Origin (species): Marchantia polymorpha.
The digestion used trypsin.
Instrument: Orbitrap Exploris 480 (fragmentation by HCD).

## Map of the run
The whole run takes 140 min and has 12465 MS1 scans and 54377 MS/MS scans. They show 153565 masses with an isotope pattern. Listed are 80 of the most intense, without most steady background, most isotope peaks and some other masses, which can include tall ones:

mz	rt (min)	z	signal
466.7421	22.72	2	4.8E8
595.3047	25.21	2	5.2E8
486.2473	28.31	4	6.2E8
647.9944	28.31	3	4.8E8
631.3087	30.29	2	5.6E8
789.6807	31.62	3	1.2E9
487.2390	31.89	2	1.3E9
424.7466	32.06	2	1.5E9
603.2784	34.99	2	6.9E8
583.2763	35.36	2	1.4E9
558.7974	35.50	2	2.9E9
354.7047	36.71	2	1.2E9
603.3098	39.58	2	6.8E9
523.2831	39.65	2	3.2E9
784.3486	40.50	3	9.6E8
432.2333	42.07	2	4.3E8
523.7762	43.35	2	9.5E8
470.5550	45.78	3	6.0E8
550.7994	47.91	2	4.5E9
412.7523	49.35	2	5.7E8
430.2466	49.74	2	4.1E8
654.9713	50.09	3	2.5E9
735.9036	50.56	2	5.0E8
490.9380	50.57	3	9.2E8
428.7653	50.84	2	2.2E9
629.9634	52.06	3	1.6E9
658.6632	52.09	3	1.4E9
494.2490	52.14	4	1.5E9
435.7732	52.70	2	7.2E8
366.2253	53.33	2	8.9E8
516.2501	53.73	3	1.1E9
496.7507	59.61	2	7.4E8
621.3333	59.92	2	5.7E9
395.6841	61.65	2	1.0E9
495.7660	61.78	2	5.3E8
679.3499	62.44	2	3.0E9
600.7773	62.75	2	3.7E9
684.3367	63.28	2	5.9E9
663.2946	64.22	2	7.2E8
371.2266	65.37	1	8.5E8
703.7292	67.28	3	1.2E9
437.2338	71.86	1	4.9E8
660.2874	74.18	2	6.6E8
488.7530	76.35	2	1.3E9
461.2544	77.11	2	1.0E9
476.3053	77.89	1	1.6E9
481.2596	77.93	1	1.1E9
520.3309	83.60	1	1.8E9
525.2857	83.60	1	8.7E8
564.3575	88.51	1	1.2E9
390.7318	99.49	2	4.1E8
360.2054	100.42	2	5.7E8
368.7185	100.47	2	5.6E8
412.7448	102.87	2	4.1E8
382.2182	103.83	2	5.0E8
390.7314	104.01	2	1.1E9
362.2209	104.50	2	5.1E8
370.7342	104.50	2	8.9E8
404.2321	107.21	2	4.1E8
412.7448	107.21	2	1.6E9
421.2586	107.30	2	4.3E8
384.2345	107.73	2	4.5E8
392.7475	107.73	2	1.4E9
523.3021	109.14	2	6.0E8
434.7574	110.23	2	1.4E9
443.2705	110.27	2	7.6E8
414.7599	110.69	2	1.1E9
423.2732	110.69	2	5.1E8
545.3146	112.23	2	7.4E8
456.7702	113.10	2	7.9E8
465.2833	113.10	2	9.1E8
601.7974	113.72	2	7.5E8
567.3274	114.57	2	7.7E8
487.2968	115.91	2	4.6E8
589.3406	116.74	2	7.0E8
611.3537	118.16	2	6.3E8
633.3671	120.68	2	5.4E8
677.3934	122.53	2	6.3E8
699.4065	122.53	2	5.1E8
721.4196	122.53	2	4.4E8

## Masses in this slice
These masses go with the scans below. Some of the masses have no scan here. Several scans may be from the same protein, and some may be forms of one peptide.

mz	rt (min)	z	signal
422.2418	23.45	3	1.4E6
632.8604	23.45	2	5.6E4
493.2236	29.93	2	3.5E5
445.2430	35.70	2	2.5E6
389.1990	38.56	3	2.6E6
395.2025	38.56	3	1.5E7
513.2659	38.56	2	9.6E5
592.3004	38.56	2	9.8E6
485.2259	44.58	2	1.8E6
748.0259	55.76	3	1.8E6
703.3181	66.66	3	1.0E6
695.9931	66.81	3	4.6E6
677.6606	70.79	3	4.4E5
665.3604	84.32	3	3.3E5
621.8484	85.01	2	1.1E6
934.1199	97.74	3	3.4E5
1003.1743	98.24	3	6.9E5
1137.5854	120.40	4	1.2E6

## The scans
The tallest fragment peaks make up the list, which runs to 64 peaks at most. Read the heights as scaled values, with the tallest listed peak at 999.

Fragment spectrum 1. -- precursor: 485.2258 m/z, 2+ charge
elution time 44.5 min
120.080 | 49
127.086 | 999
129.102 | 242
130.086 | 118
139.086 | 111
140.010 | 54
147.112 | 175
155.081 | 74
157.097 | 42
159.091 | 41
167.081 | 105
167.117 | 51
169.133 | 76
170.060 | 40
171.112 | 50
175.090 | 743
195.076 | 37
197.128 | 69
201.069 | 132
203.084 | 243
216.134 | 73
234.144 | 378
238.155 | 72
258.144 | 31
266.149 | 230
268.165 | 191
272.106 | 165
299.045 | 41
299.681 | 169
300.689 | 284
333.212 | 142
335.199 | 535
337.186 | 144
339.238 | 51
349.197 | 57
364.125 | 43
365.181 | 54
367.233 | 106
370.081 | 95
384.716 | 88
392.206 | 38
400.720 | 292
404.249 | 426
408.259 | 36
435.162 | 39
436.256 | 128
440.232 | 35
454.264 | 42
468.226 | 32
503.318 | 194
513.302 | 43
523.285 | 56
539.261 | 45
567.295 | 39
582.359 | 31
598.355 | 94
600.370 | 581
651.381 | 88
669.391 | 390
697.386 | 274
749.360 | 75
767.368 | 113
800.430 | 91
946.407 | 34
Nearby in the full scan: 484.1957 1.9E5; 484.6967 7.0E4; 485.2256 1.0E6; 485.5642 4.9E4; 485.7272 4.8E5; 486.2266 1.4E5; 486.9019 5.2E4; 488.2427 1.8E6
Top candidate: AMS[+79.9663]PVAVSK
Assignment confidence: 99%
From: Uncharacterized protein (Mp_4g15120, A0AAF6BA33)
Peak annotations:
129.102	y1-H2O
130.086	y1-NH3
147.112	y1
169.133	internal PV-CO
171.112	internal VA
175.090	a2
197.128	internal PV
203.084	b2
216.134	y2-H2O
234.144	y2
258.144	internal AVS
268.165	internal PVA
272.106	b3-H3PO4
299.045	internal MS[+79.9663]
300.689	y6(2+)
333.212	y3
335.199	y7-H3PO4(2+)
364.125	internal S[+79.9663]PV
367.233	internal PVAV
370.081	b3
400.720	y8-H3PO4(2+)
404.249	y4
435.162	internal S[+79.9663]PVA
454.264	internal PVAVS
468.226	b5-H3PO4
503.318	y5
539.261	b6-H3PO4
582.359	y6-H2O
600.370	y6
669.391	y7-H3PO4
749.360	y7-H2O
767.368	y7
800.430	y8-H3PO4

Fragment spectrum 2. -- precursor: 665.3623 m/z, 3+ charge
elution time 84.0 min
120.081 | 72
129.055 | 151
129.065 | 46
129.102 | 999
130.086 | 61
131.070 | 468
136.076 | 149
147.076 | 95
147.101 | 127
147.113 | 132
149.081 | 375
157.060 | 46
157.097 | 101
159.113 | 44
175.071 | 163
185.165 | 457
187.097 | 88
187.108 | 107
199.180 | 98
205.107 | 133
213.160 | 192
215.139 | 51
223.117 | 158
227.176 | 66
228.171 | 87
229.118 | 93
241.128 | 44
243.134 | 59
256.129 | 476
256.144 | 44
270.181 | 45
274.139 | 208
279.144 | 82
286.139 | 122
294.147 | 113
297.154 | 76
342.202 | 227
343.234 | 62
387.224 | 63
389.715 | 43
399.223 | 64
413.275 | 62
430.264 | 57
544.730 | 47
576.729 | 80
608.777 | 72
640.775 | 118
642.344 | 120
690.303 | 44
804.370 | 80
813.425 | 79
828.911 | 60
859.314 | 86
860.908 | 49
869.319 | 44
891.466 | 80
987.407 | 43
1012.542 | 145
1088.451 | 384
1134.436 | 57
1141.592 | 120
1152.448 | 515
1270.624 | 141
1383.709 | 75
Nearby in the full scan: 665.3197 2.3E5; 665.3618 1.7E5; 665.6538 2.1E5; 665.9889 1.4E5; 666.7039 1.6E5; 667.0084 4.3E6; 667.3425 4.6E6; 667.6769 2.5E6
Top candidate: LVGVEILEEGGKQPDSPVK
Assignment confidence: 99%
From: Uncharacterized protein (Mp_4g15120, A0AAF6BA33)
Peak annotations:
129.102	y1-H2O
130.086	y1-NH3
147.113	y1
185.165	a2
213.160	b2
228.171	y2-H2O
270.181	b3
343.234	y3
430.264	y4
642.344	y6
813.425	y15(2+)
891.466	y17(2+)
1012.542	y10
1141.592	y11
1270.624	y12
1383.709	y13
Probable second peptide in the scan: SSVLLDVKPWDDETDM[+15.9949]K (3+, m/z 665.32): b2 175.071, b3 274.139, y2 294.147, b4 387.224, y7 869.319, y9 1152.448

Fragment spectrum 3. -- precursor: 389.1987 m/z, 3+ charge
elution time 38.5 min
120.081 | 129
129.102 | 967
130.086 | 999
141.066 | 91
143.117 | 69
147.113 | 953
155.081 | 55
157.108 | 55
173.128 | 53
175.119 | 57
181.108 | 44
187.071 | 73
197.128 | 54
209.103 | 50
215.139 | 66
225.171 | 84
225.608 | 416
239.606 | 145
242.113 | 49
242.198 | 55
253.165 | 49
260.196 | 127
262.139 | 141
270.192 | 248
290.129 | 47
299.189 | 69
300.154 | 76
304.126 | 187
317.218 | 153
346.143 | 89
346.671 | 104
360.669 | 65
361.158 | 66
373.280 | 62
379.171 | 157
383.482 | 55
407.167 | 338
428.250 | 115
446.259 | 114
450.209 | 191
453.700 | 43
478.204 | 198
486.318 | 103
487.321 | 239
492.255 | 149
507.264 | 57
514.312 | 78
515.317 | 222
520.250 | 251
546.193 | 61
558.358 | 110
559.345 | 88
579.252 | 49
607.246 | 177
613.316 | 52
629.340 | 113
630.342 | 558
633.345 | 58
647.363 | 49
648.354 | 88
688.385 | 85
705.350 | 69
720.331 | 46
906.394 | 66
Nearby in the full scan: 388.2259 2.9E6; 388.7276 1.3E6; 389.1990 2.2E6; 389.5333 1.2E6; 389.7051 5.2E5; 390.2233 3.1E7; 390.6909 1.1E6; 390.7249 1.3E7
Top candidate: GT[-18.0106]EAHELEGLK
Assignment confidence: 65%
Alternatives: GTE[-18.0106]AHELEGLK (confidence 20%)
The fragments leave the site open.
From: Uncharacterized protein (Mp_4g15120, A0AAF6BA33)
Peak annotations, assuming the first:
129.102	y1-H2O
130.086	y1-NH3
141.066	b2
147.113	y1
239.606	b5(2+)
242.113	a3
260.196	y2
300.154	internal LEG
304.126	b6(2+)
317.218	y3
360.669	b7(2+)
428.250	y4-H2O
446.259	y4
450.209	a5
453.700	b9(2+)
478.204	b5
559.345	y5
579.252	a6
607.246	b6
688.385	y6
720.331	b7
906.394	b9

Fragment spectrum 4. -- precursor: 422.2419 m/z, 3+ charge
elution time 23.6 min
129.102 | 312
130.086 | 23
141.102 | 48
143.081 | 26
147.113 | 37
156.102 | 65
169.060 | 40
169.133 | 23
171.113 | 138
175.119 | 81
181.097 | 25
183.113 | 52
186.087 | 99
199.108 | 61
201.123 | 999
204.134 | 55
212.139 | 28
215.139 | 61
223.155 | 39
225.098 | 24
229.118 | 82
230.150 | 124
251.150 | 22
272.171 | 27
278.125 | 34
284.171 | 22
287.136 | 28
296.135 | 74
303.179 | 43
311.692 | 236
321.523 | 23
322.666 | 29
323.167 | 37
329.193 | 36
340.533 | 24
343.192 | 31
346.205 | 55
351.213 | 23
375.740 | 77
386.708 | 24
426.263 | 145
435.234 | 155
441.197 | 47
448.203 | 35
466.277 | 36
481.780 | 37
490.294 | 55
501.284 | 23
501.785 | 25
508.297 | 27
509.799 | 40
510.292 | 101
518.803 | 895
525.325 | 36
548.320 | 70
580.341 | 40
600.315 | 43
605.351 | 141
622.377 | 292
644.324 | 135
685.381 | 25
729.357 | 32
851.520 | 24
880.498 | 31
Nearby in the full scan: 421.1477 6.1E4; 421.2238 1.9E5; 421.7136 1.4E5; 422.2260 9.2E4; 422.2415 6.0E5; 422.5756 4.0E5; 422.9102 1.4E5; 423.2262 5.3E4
Top candidate: DIGQTKPPRPR
Assignment confidence: 99%
From: Uncharacterized protein (Mp_4g15120, A0AAF6BA33)
Peak annotations:
171.113	internal IG
175.119	y1
186.087	internal GQ
201.123	a2
212.139	internal TK-H2O
229.118	b2
230.150	internal TK
272.171	y2
287.136	internal GQT
303.179	y5-NH3(2+)
311.692	y5(2+)
346.205	y9(3+)
351.213	internal PPR
375.740	y6(2+)
426.263	y7(2+)
481.780	y8-NH3(2+)
490.294	y8(2+)
508.297	y4-NH3
509.799	y9-H2O(2+)
510.292	y9-NH3(2+)
518.803	y9(2+)
525.325	y4
605.351	y5-NH3
622.377	y5
851.520	y7

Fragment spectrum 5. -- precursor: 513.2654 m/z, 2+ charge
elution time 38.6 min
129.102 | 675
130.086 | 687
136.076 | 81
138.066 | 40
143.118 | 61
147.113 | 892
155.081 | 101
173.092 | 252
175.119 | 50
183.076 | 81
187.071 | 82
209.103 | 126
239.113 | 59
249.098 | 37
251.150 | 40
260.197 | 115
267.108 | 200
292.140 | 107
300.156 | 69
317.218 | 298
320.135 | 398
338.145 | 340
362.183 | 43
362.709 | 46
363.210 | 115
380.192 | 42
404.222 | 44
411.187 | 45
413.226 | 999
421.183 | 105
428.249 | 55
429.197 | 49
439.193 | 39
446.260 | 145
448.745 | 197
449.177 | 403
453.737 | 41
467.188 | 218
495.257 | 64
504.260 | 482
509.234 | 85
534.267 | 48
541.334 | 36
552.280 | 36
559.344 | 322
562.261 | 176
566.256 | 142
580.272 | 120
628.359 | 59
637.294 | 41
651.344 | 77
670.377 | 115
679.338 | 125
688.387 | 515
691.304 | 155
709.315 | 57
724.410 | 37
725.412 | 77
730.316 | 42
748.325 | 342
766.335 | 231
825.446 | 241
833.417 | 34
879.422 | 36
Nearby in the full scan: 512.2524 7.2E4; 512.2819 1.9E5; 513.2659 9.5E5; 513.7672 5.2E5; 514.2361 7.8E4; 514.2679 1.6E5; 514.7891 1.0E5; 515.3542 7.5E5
Top candidate: EAHELEGLK
Assignment confidence: 99%
From: Uncharacterized protein (Mp_4g15120, A0AAF6BA33)
Peak annotations:
129.102	y1-H2O
130.086	y1-NH3
147.113	y1
173.092	a2
183.076	b2-H2O
187.071	internal EG
209.103	internal AH
239.113	internal HE-CO
249.098	internal HE-H2O
260.197	y2
267.108	internal HE
300.156	internal LEG
317.218	y3
320.135	b3-H2O
338.145	b3
362.183	internal HEL-H2O
380.192	internal HEL
404.222	y7-H2O(2+)
413.226	y7(2+)
428.249	y4-H2O
429.197	internal ELEG
439.193	a4
446.260	y4
448.745	y8(2+)
449.177	b4-H2O
467.188	b4
504.260	precursor-H2O(2+)
509.234	internal HELE
541.334	y5-H2O
552.280	a5
559.344	y5
562.261	b5-H2O
580.272	b5
670.377	y6-H2O
688.387	y6
691.304	b6-H2O
709.315	b6
748.325	b7-H2O
766.335	b7
825.446	y7
879.422	b8

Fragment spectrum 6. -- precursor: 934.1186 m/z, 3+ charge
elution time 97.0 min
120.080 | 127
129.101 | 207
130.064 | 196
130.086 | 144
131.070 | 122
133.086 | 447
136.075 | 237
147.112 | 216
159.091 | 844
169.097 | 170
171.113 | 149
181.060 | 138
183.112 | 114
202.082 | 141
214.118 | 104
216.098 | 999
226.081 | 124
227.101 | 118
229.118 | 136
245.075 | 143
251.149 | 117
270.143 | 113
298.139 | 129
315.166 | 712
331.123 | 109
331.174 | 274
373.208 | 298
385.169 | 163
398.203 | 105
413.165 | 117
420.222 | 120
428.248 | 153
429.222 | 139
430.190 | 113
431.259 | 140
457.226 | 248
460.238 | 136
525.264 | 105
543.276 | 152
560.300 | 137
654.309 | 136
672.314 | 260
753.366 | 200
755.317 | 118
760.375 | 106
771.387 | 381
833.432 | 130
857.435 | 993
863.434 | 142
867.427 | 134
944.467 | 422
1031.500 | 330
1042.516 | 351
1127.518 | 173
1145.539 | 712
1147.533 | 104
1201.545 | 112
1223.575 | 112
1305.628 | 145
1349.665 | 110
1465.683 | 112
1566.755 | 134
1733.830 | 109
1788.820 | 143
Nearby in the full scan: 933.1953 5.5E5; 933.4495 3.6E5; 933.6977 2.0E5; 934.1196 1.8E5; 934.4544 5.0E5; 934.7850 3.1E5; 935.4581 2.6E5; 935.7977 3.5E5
Top candidate: SQVIDEVIQSDVENVNSSPAEENGLK
Assignment confidence: 99%
From: Uncharacterized protein (Mp_4g15120, A0AAF6BA33)
Peak annotations:
129.101	y1-H2O
130.086	y1-NH3
147.112	y1
169.097	internal PA
171.113	internal GL
202.082	internal NS
214.118	internal NV
216.098	b2
229.118	internal ID
245.075	internal DE
298.139	b3-NH3
315.166	b3
331.123	internal QSD
385.169	internal SPAE
420.222	y8-H2O(2+)
428.248	b4
429.222	y8(2+)
430.190	internal QSDV
431.259	y4
457.226	internal VIDE
525.264	b5-H2O
543.276	b5
560.300	y5
654.309	b6-H2O
672.314	b6
753.366	b7-H2O
760.375	y7
771.387	b7
857.435	y8
944.467	y9
1031.500	y10
1127.518	y11-H2O
1145.539	y11
1788.820	y17

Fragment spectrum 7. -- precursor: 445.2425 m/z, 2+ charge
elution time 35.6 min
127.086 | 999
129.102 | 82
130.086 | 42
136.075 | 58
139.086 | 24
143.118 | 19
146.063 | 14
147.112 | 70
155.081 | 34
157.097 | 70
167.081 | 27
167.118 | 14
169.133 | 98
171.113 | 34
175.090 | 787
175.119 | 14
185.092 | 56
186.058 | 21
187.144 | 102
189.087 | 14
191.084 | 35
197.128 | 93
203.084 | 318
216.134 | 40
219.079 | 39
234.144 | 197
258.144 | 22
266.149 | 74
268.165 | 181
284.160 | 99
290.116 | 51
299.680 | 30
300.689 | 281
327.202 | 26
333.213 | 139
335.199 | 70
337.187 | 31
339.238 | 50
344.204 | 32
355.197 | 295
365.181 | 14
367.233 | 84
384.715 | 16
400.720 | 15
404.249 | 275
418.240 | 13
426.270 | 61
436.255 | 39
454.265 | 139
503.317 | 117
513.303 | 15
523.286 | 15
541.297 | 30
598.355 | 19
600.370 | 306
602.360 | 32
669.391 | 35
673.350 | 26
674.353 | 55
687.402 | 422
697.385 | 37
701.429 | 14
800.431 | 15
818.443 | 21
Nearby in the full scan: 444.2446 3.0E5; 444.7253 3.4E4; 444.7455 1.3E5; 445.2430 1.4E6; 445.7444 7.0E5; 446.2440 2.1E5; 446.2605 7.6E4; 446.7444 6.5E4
Relative to scan 1, this peptide measures about 79.97 Da lighter. Recurring here: that scan's b2, y1, y2, y3, y4, y5, y6 and y6(2+). Moved by the same mass: scan 1's b3 to 290.116, y7 to 687.402.
Top candidate: AMSPVAVSK
Assignment confidence: 99%
From: Uncharacterized protein (Mp_4g15120, A0AAF6BA33)
Peak annotations:
129.102	y1-H2O
130.086	y1-NH3
143.118	internal VA-CO
147.112	y1
157.097	internal SP-CO
167.081	internal SP-H2O
169.133	internal PV-CO
171.113	internal VA
175.090	a2
185.092	internal SP
191.084	internal MS-CO
197.128	internal PV
203.084	b2
216.134	y2-H2O
219.079	internal MS
234.144	y2
258.144	internal AVS
266.149	internal SPV-H2O
268.165	internal PVA
284.160	internal SPV
290.116	b3
300.689	y6(2+)
333.213	y3
335.199	y7-H2O(2+)
344.204	y7(2+)
355.197	internal SPVA
367.233	internal PVAV
400.720	y8-H2O(2+)
404.249	y4
454.265	internal PVAVS
503.317	y5
600.370	y6
669.391	y7-H2O
687.402	y7
800.431	y8-H2O
818.443	y8

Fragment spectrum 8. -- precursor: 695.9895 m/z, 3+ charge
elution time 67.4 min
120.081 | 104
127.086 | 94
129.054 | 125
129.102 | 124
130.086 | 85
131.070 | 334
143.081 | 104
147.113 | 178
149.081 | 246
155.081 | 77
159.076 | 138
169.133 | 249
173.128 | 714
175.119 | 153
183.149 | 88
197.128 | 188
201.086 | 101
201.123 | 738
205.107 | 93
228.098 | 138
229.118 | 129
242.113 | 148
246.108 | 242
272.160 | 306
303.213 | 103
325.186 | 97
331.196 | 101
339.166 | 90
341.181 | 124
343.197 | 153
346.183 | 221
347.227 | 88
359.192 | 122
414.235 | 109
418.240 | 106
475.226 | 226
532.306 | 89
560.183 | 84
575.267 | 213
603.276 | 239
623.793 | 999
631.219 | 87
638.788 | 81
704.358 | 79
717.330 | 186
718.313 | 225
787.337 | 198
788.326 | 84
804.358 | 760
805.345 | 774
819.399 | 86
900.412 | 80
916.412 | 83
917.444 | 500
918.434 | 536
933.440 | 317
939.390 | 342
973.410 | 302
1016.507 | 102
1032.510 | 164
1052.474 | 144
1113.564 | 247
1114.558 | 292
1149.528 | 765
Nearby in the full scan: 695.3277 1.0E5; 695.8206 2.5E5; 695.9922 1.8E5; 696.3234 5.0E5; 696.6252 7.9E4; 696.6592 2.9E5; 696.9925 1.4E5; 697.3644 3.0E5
Top candidate: SLAAAEEDADPVISNQEGNR
Assignment confidence: 99%
From: Uncharacterized protein (Mp_4g15120, A0AAF6BA33)
Peak annotations:
173.128	a2
175.119	y1
201.123	b2
272.160	b3
325.186	b4-H2O
343.197	b4
346.183	y3
414.235	b5
475.226	y4
717.330	y6
804.358	y7
900.412	y8-NH3
917.444	y8
973.410	b10
1016.507	y9
1113.564	y10
1114.558	y10 M+1
Probable second peptide in the scan: SGPPLC[+45.9877]EEGQSIK (2+, m/z 695.82): y1 147.113, b3 242.113, b4 339.166, y3 347.227, y5 532.306, y8 939.390, y9 1052.474, y10 1149.528

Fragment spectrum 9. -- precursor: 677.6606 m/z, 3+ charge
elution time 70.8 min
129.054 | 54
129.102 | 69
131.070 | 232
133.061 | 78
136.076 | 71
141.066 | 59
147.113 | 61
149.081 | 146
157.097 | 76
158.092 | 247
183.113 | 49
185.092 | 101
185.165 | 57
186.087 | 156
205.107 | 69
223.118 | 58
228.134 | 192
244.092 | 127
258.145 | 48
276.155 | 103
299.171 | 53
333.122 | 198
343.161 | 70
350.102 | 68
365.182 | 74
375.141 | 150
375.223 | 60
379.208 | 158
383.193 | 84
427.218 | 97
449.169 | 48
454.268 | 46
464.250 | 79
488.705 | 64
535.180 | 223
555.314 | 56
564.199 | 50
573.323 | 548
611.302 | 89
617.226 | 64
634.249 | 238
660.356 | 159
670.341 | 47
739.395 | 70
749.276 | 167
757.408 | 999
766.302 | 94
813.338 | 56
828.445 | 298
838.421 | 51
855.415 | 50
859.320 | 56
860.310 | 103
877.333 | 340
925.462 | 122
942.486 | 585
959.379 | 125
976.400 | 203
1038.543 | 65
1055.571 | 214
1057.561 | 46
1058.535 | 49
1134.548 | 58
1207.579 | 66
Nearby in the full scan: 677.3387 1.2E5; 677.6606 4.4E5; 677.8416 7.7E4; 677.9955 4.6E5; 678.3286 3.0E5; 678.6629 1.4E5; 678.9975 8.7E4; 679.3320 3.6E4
Top candidate: NAM[+15.9949]SDVDQVINAPSPTVEK
Assignment confidence: 99%
From: Uncharacterized protein (Mp_4g15120, A0AAF6BA33)
Peak annotations:
129.102	y1-H2O
147.113	y1
157.097	internal PS-CO
158.092	a2
185.092	internal PS
186.087	b2
228.134	internal QV
244.092	internal DQ
258.145	y2-H2O
276.155	y2
299.171	internal INA
333.122	b3
343.161	internal VDQ
350.102	internal M[+15.9949]SD
375.223	y3
379.208	y7(2+)
383.193	internal PSPT
427.218	internal PTVE
449.169	internal M[+15.9949]SDV
535.180	b5
555.314	y5-H2O
573.323	y5
611.302	internal PSPTVE
617.226	b6-NH3
634.249	b6
660.356	y6
739.395	y7-H2O
749.276	b7
757.408	y7
813.338	b8-CH4SO
828.445	y8
859.320	b8-H2O
860.310	b8-NH3
877.333	b8
925.462	y9-NH3
942.486	y9
959.379	b9-NH3
976.400	b9
1038.543	y10-NH3
1055.571	y10

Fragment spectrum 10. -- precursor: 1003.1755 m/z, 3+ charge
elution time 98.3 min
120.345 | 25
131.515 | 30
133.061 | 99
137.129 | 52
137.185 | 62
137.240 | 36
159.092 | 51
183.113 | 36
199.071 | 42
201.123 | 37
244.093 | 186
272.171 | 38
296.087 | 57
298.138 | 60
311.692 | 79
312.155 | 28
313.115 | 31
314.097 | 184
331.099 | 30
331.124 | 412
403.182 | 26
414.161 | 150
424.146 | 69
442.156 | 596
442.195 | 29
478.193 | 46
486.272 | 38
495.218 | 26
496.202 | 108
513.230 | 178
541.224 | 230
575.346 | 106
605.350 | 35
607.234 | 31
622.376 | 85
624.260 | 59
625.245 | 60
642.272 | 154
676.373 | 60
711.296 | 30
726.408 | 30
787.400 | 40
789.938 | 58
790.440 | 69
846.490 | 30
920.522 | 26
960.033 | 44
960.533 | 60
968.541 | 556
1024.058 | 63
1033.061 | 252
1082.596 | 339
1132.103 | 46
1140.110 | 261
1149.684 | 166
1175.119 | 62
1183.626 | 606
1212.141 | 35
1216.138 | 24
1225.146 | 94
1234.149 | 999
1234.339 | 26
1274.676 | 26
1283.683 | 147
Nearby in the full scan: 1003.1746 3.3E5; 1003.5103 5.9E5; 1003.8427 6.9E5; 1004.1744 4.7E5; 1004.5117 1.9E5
Against scan 4, this peptide measures about 1742.80 Da heavier. Shared peaks include that scan's y2, y5 and y5(2+).
Top candidate: [-17.0265]-QSDQVTSDVEPFIQVSDIGQTKPPRPR
Assignment confidence: 99%
From: Uncharacterized protein (Mp_4g15120, A0AAF6BA33)
Peak annotations:
183.113	internal VT-H2O
199.071	b2
201.123	internal VT
244.093	internal DQ
272.171	y2
296.087	b3-H2O
311.692	y5(2+)
313.115	internal SDQ-H2O
314.097	b3
331.124	internal SDQ
403.182	internal VTSD
414.161	a4
424.146	b4-H2O
442.156	b4
486.272	internal PFIQ
513.230	a5
541.224	b5
575.346	y10(2+)
605.350	y5-NH3
622.376	y5
624.260	b6-H2O
625.245	b6-NH3
642.272	b6
676.373	y12(2+)
711.296	b7-H2O
789.938	y14(2+)
790.440	y14(2+) M+1
960.033	y17-NH3(2+)
960.533	y17-NH3(2+) M+1
968.541	y17(2+)
1024.058	y18-H2O(2+)
1033.061	y18(2+)
1082.596	y19(2+)
1140.110	y20(2+)
1149.684	y10
1175.119	y21-NH3(2+)
1183.626	y21(2+)
1225.146	y22-H2O(2+)
1234.149	y22(2+)
1274.676	y23-H2O(2+)
1283.683	y23(2+)

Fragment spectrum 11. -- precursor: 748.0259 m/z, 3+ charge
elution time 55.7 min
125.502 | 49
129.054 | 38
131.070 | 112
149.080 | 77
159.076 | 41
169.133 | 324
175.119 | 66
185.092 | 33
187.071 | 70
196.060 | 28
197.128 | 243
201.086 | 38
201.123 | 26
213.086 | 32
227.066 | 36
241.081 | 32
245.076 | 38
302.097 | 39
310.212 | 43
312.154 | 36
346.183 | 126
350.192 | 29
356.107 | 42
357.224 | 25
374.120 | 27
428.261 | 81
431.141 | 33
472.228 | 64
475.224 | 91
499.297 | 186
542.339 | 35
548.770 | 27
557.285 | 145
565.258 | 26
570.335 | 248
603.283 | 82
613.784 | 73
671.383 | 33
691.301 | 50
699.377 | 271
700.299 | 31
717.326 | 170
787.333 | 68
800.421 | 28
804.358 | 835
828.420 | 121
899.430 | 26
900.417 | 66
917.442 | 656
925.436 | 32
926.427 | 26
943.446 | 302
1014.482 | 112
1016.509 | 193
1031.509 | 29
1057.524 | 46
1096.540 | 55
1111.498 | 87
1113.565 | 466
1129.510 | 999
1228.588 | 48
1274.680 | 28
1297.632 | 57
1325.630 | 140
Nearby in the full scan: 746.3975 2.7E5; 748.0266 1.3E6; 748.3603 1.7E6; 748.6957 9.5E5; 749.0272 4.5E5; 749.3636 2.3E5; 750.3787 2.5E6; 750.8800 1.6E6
Compared with scan 8, the neutral mass is about 156.11 Da heavier. The peaks in common include scan 8's y1, y3, y4, y6, y7, y8, y9 and y10. Shifted by that mass: scan 8's b2 to 357.224 (b3 here), b3 to 428.261 (b4 here), b4 to 499.297 (b5 here), b5 to 570.335 (b6 here), b10 to 1129.510 (b11 here).
Top candidate: RSLAAAEEDADPVISNQEGNR
Assignment confidence: 99%
From: Uncharacterized protein (Mp_4g15120, A0AAF6BA33)
Peak annotations:
159.076	internal DA-CO
169.133	internal PV-CO
175.119	y1
185.092	internal DP-CO
187.071	internal DA
197.128	internal PV
201.086	internal AE
201.123	internal SL
213.086	internal DP
227.066	internal ED-H2O
245.076	internal ED
302.097	internal DAD
310.212	internal PVI
312.154	internal DPV
346.183	y3
350.192	b7(2+)
356.107	internal EED-H2O
357.224	b3
374.120	internal EED
428.261	b4
431.141	internal EDAD
472.228	b9(2+)
475.224	y4
499.297	b5
542.339	a6
548.770	y10-NH3(2+)
557.285	y10(2+)
565.258	b11(2+)
570.335	b6
603.283	y5
613.784	b12(2+)
671.383	a7
699.377	b7
700.299	y6-NH3
717.326	y6
787.333	y7-NH3
800.421	a8
804.358	y7
828.420	b8
899.430	y8-H2O
900.417	y8-NH3
917.442	y8
925.436	b9-H2O
926.427	b9-NH3
943.446	b9
1014.482	b10
1016.509	y9
1096.540	y10-NH3
1111.498	b11-H2O
1113.565	y10
1129.510	b11
1228.588	y11
1297.632	a13
1325.630	b13

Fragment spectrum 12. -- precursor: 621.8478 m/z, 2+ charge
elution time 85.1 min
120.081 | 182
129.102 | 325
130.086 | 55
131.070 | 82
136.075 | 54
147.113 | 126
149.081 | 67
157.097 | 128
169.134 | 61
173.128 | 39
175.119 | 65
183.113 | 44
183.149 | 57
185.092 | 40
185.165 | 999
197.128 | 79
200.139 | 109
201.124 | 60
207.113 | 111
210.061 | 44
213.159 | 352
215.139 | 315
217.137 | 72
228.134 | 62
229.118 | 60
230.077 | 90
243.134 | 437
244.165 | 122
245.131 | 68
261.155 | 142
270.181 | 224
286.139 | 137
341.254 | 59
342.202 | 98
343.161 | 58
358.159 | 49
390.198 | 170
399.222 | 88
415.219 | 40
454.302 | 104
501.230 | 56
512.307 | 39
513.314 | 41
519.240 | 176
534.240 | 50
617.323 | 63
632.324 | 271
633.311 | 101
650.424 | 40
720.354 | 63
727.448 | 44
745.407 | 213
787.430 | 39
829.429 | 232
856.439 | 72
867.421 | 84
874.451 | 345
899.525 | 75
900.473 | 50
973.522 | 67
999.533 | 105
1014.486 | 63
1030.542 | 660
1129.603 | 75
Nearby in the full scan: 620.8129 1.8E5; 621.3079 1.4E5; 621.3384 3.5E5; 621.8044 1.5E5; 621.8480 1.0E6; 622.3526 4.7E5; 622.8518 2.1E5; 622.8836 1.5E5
Relative to scan 2, this peptide measures about 751.38 Da lighter. Shared peaks include scan 2's b2, b3 and y1. Moved by the same mass: that scan's y10 to 261.155 (y3 here), y11 to 390.198 (y4 here), y12 to 519.240 (y5 here), y13 to 632.324 (y6 here).
Top candidate: LVGVEILEEGGK
Assignment confidence: 99%
From: Uncharacterized protein (Mp_4g15120, A0AAF6BA33)
Peak annotations:
129.102	y1-H2O
130.086	y1-NH3
147.113	y1
157.097	internal VG
185.165	a2
201.124	internal VE-CO
213.159	b2
215.139	internal EI-CO
229.118	internal VE
243.134	internal EI
261.155	y3
270.181	b3
286.139	internal GVE
342.202	internal VEI
390.198	y4
399.222	internal GVEI
501.230	y5-H2O
519.240	y5
632.324	y6
745.407	y7
856.439	y8-H2O
874.451	y8
973.522	y9
1030.542	y10
1129.603	y11

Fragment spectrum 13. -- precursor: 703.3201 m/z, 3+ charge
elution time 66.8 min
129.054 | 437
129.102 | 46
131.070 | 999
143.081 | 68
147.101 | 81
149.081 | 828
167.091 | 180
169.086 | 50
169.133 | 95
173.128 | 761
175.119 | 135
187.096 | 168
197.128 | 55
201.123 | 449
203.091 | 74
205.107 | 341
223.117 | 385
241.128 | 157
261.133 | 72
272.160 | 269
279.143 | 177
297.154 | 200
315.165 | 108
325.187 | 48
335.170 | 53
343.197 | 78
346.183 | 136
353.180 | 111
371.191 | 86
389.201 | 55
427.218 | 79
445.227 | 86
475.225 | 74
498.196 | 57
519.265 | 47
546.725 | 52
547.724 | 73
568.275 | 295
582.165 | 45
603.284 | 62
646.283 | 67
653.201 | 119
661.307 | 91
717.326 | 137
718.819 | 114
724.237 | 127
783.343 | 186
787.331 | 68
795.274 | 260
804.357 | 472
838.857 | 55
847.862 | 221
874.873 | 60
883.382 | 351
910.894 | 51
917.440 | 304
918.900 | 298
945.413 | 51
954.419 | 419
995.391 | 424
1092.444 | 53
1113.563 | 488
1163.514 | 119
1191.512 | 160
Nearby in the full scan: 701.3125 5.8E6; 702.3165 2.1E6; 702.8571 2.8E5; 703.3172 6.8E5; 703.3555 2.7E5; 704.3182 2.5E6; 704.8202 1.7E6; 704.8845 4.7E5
Compared with scan 8, the neutral mass is about 21.99 Da heavier. Shared peaks include scan 8's b4, y1, y3, y4, y6, y7, y8 and y10. Moved by the same mass: that scan's b10 to 995.391.
Top candidate: SLAAAEEDADPVISNQEGNR and a sodium ion in place of a proton (+21.982 Da), position not fixed by the fragments
Assignment confidence: 90%
From: Uncharacterized protein (Mp_4g15120, A0AAF6BA33)
Peak annotations:
143.081	internal AA
169.133	internal PV-CO
173.128	a2
175.119	y1
197.128	internal PV
201.123	b2
272.160	b3
297.154	internal ISN-H2O
315.165	internal ISN
325.187	b4-H2O
343.197	b4
346.183	y3
475.225	y4
603.284	y5
717.326	y6
718.819	y13(2+)
783.343	y14(2+)
787.331	y7-NH3
804.357	y7
838.857	y15-H2O(2+)
847.862	y15(2+)
874.873	y16-NH3(2+)
883.382	y16(2+)
917.440	y8
918.900	y17(2+)
945.413	y18-H2O(2+)
954.419	y18(2+)
995.391	b10
1092.444	b11
1113.563	y10
1163.514	a12
1191.512	b12

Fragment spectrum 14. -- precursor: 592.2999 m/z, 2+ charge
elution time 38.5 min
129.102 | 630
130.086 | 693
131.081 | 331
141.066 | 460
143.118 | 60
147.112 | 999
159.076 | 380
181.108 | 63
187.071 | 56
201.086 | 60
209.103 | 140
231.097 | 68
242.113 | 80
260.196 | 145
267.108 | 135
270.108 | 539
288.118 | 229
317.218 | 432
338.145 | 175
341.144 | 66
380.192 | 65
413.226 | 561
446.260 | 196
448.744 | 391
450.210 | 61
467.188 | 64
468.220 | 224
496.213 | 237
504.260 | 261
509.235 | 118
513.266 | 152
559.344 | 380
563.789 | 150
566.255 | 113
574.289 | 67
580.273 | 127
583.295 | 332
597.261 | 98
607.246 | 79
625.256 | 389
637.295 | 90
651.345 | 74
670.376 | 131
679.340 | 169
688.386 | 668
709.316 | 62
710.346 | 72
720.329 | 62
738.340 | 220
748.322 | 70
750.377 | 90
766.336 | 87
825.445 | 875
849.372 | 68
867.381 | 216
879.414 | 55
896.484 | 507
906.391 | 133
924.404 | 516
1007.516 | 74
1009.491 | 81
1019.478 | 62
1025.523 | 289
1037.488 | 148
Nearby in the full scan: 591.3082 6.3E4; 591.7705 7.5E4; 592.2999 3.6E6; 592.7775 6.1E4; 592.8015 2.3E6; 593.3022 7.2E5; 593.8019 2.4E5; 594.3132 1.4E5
Against scan 5, this peptide measures about 158.07 Da heavier. The two peak together, so the shorter may have broken off the longer in the ion source. The peaks in common include that scan's y2, y3, y4, y5, y6, y7, y7(2+) and y8(2+). Shifted by that mass: that scan's b3 to 496.213 (b5 here), b4 to 625.256 (b6 here), b5 to 738.340 (b7 here), b6 to 867.381 (b8 here), b7 to 924.404 (b9 here).
Top candidate: GTEAHELEGLK
Assignment confidence: 99%
From: Uncharacterized protein (Mp_4g15120, A0AAF6BA33)
Peak annotations:
129.102	y1-H2O
130.086	y1-NH3
131.081	a2
141.066	b2-H2O
147.112	y1
159.076	b2
181.108	internal AH-CO
187.071	internal EG
201.086	internal EA
209.103	internal AH
231.097	internal TE
260.196	y2
267.108	internal HE
270.108	b3-H2O
288.118	b3
317.218	y3
338.145	internal EAH
341.144	b4-H2O
380.192	internal HEL
413.226	y7(2+)
446.260	y4
448.744	y8(2+)
467.188	internal EAHE
468.220	a5
496.213	b5
504.260	y9-H2O(2+)
509.235	internal HELE
513.266	y9(2+)
559.344	y5
563.789	y10(2+)
583.295	precursor-H2O(2+)
597.261	a6
607.246	b6-H2O
625.256	b6
670.376	y6-H2O
688.386	y6
710.346	a7
720.329	b7-H2O
738.340	b7
825.445	y7
849.372	b8-H2O
867.381	b8
896.484	y8
906.391	b9-H2O
924.404	b9
1007.516	y9-H2O
1009.491	a10
1019.478	b10-H2O
1025.523	y9
1037.488	b10

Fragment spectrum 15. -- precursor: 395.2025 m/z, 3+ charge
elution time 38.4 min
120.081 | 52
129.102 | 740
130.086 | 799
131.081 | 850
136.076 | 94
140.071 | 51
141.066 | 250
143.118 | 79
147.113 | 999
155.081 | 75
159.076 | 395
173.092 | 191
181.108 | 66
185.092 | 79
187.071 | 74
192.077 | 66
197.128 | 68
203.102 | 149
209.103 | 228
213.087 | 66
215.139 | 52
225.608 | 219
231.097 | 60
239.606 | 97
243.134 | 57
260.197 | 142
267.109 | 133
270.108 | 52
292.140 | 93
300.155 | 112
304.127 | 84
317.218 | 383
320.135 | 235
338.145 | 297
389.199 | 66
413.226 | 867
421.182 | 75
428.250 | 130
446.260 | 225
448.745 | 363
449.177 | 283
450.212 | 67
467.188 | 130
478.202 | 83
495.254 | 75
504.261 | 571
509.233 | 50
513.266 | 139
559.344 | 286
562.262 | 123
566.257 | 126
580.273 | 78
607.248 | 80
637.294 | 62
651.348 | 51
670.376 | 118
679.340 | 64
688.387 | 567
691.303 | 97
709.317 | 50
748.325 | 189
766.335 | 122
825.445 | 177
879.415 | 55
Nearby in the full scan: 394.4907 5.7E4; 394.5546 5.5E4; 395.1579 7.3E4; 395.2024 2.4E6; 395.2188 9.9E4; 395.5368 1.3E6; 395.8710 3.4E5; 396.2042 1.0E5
Same neutral mass as scan 14, in a different charge state and at about the same time. Shared peaks include scan 14's y3, y4, y5, y6, y7, y7(2+), y8(2+) and y9(2+).
Top candidate: GTEAHELEGLK
Assignment confidence: 99%
From: Uncharacterized protein (Mp_4g15120, A0AAF6BA33)
Peak annotations:
129.102	y1-H2O
130.086	y1-NH3
131.081	a2
141.066	b2-H2O
147.113	y1
159.076	b2
181.108	internal AH-CO
187.071	internal EG
203.102	internal TE-CO
209.103	internal AH
213.087	internal TE-H2O
215.139	internal EL-CO
231.097	internal TE
239.606	b5-H2O(2+)
243.134	internal EL
260.197	y2
267.109	internal HE
270.108	b3-H2O
300.155	internal LEG
304.127	b6-H2O(2+)
317.218	y3
320.135	internal EAH-H2O
338.145	internal EAH
389.199	precursor-H2O(3+)
413.226	y7(2+)
428.250	y4-H2O
446.260	y4
448.745	y8(2+)
467.188	internal EAHE
478.202	b5-H2O
504.261	y9-H2O(2+)
509.233	internal HELE
513.266	y9(2+)
559.344	y5
607.248	b6-H2O
670.376	y6-H2O
688.387	y6
825.445	y7

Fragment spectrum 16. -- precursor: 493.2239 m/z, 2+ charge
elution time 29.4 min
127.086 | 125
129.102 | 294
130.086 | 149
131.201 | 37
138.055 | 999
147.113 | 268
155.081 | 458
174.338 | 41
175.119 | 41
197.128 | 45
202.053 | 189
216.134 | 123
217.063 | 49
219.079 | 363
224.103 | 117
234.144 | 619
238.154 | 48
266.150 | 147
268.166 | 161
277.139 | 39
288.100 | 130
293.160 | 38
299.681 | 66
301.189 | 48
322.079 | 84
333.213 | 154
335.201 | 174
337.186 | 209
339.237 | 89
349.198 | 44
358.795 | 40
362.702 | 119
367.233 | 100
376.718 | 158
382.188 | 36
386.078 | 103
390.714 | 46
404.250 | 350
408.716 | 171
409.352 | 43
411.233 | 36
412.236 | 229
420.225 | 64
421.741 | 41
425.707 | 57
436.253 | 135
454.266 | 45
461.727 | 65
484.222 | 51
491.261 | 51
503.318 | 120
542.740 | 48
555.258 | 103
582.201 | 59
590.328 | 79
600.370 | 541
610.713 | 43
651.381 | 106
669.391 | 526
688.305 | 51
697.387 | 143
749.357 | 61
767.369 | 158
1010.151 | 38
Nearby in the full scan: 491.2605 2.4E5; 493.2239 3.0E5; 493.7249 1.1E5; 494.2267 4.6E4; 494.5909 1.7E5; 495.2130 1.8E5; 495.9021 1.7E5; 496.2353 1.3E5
Against scan 1, the neutral mass is about 16.00 Da heavier. Shared peaks include scan 1's y1, y2, y3, y4, y5, y6 and y7. Shifted by that mass: scan 1's b2 to 219.079, b3 to 386.078.
Top candidate: AM[+15.9949]S[+79.9663]PVAVSK
Assignment confidence: 99%
From: Uncharacterized protein (Mp_4g15120, A0AAF6BA33)
Peak annotations:
129.102	y1-H2O
130.086	y1-NH3
147.113	y1
155.081	b2-CH4SO
197.128	internal PV
216.134	y2-H2O
219.079	b2
234.144	y2
268.166	internal PVA
288.100	b3-H3PO4
322.079	b3-CH4SO
333.213	y3
335.201	y7-H3PO4(2+)
367.233	internal PVAV
386.078	b3
404.250	y4
408.716	y8-H3PO4(2+)
454.266	internal PVAVS
484.222	precursor-H2O(2+)
503.318	y5
555.258	b6-H3PO4
582.201	b5
600.370	y6
669.391	y7-H3PO4
688.305	b7-CH4SO
749.357	y7-H2O
767.369	y7

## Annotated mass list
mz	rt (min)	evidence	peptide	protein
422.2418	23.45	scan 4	DIGQTKPPRPR	Uncharacterized protein (A0AAF6BA33)
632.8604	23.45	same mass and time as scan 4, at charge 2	DIGQTKPPRPR	Uncharacterized protein (A0AAF6BA33)
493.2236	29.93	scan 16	AM[+15.9949]S[+79.9663]PVAVSK	Uncharacterized protein (A0AAF6BA33)
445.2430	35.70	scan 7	AMSPVAVSK	Uncharacterized protein (A0AAF6BA33)
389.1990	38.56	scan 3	GT[-18.0106]EAHELEGLK (site uncertain)	Uncharacterized protein (A0AAF6BA33)
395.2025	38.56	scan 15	GTEAHELEGLK	Uncharacterized protein (A0AAF6BA33)
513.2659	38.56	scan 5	EAHELEGLK	Uncharacterized protein (A0AAF6BA33)
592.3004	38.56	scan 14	GTEAHELEGLK	Uncharacterized protein (A0AAF6BA33)
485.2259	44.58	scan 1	AMS[+79.9663]PVAVSK	Uncharacterized protein (A0AAF6BA33)
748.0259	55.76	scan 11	RSLAAAEEDADPVISNQEGNR	Uncharacterized protein (A0AAF6BA33)
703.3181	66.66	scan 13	SLAAAEEDADPVISNQEGNR with a sodium ion in place of a proton (+21.982 Da) (unlocalised)	Uncharacterized protein (A0AAF6BA33)
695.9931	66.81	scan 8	SLAAAEEDADPVISNQEGNR	Uncharacterized protein (A0AAF6BA33)
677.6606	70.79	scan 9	NAM[+15.9949]SDVDQVINAPSPTVEK	Uncharacterized protein (A0AAF6BA33)
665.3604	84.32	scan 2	LVGVEILEEGGKQPDSPVK	Uncharacterized protein (A0AAF6BA33)
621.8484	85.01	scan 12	LVGVEILEEGGK	Uncharacterized protein (A0AAF6BA33)
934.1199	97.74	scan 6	SQVIDEVIQSDVENVNSSPAEENGLK	Uncharacterized protein (A0AAF6BA33)
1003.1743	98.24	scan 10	[-17.0265]-QSDQVTSDVEPFIQVSDIGQTKPPRPR	Uncharacterized protein (A0AAF6BA33)
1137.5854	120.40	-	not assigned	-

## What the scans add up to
- Scans 1, 2, 3, 4, 5, 6, 7, 8, 9, 10, 11, 12, 13, 14, 15 and 16: 11 peptides of Uncharacterized protein (Mp_4g15120, A0AAF6BA33). These scans cover residues 1129-1137, 1159-1185, 1235-1253, 1281-1306, 1334-1365 and 1379-1397 of its 1483 residues.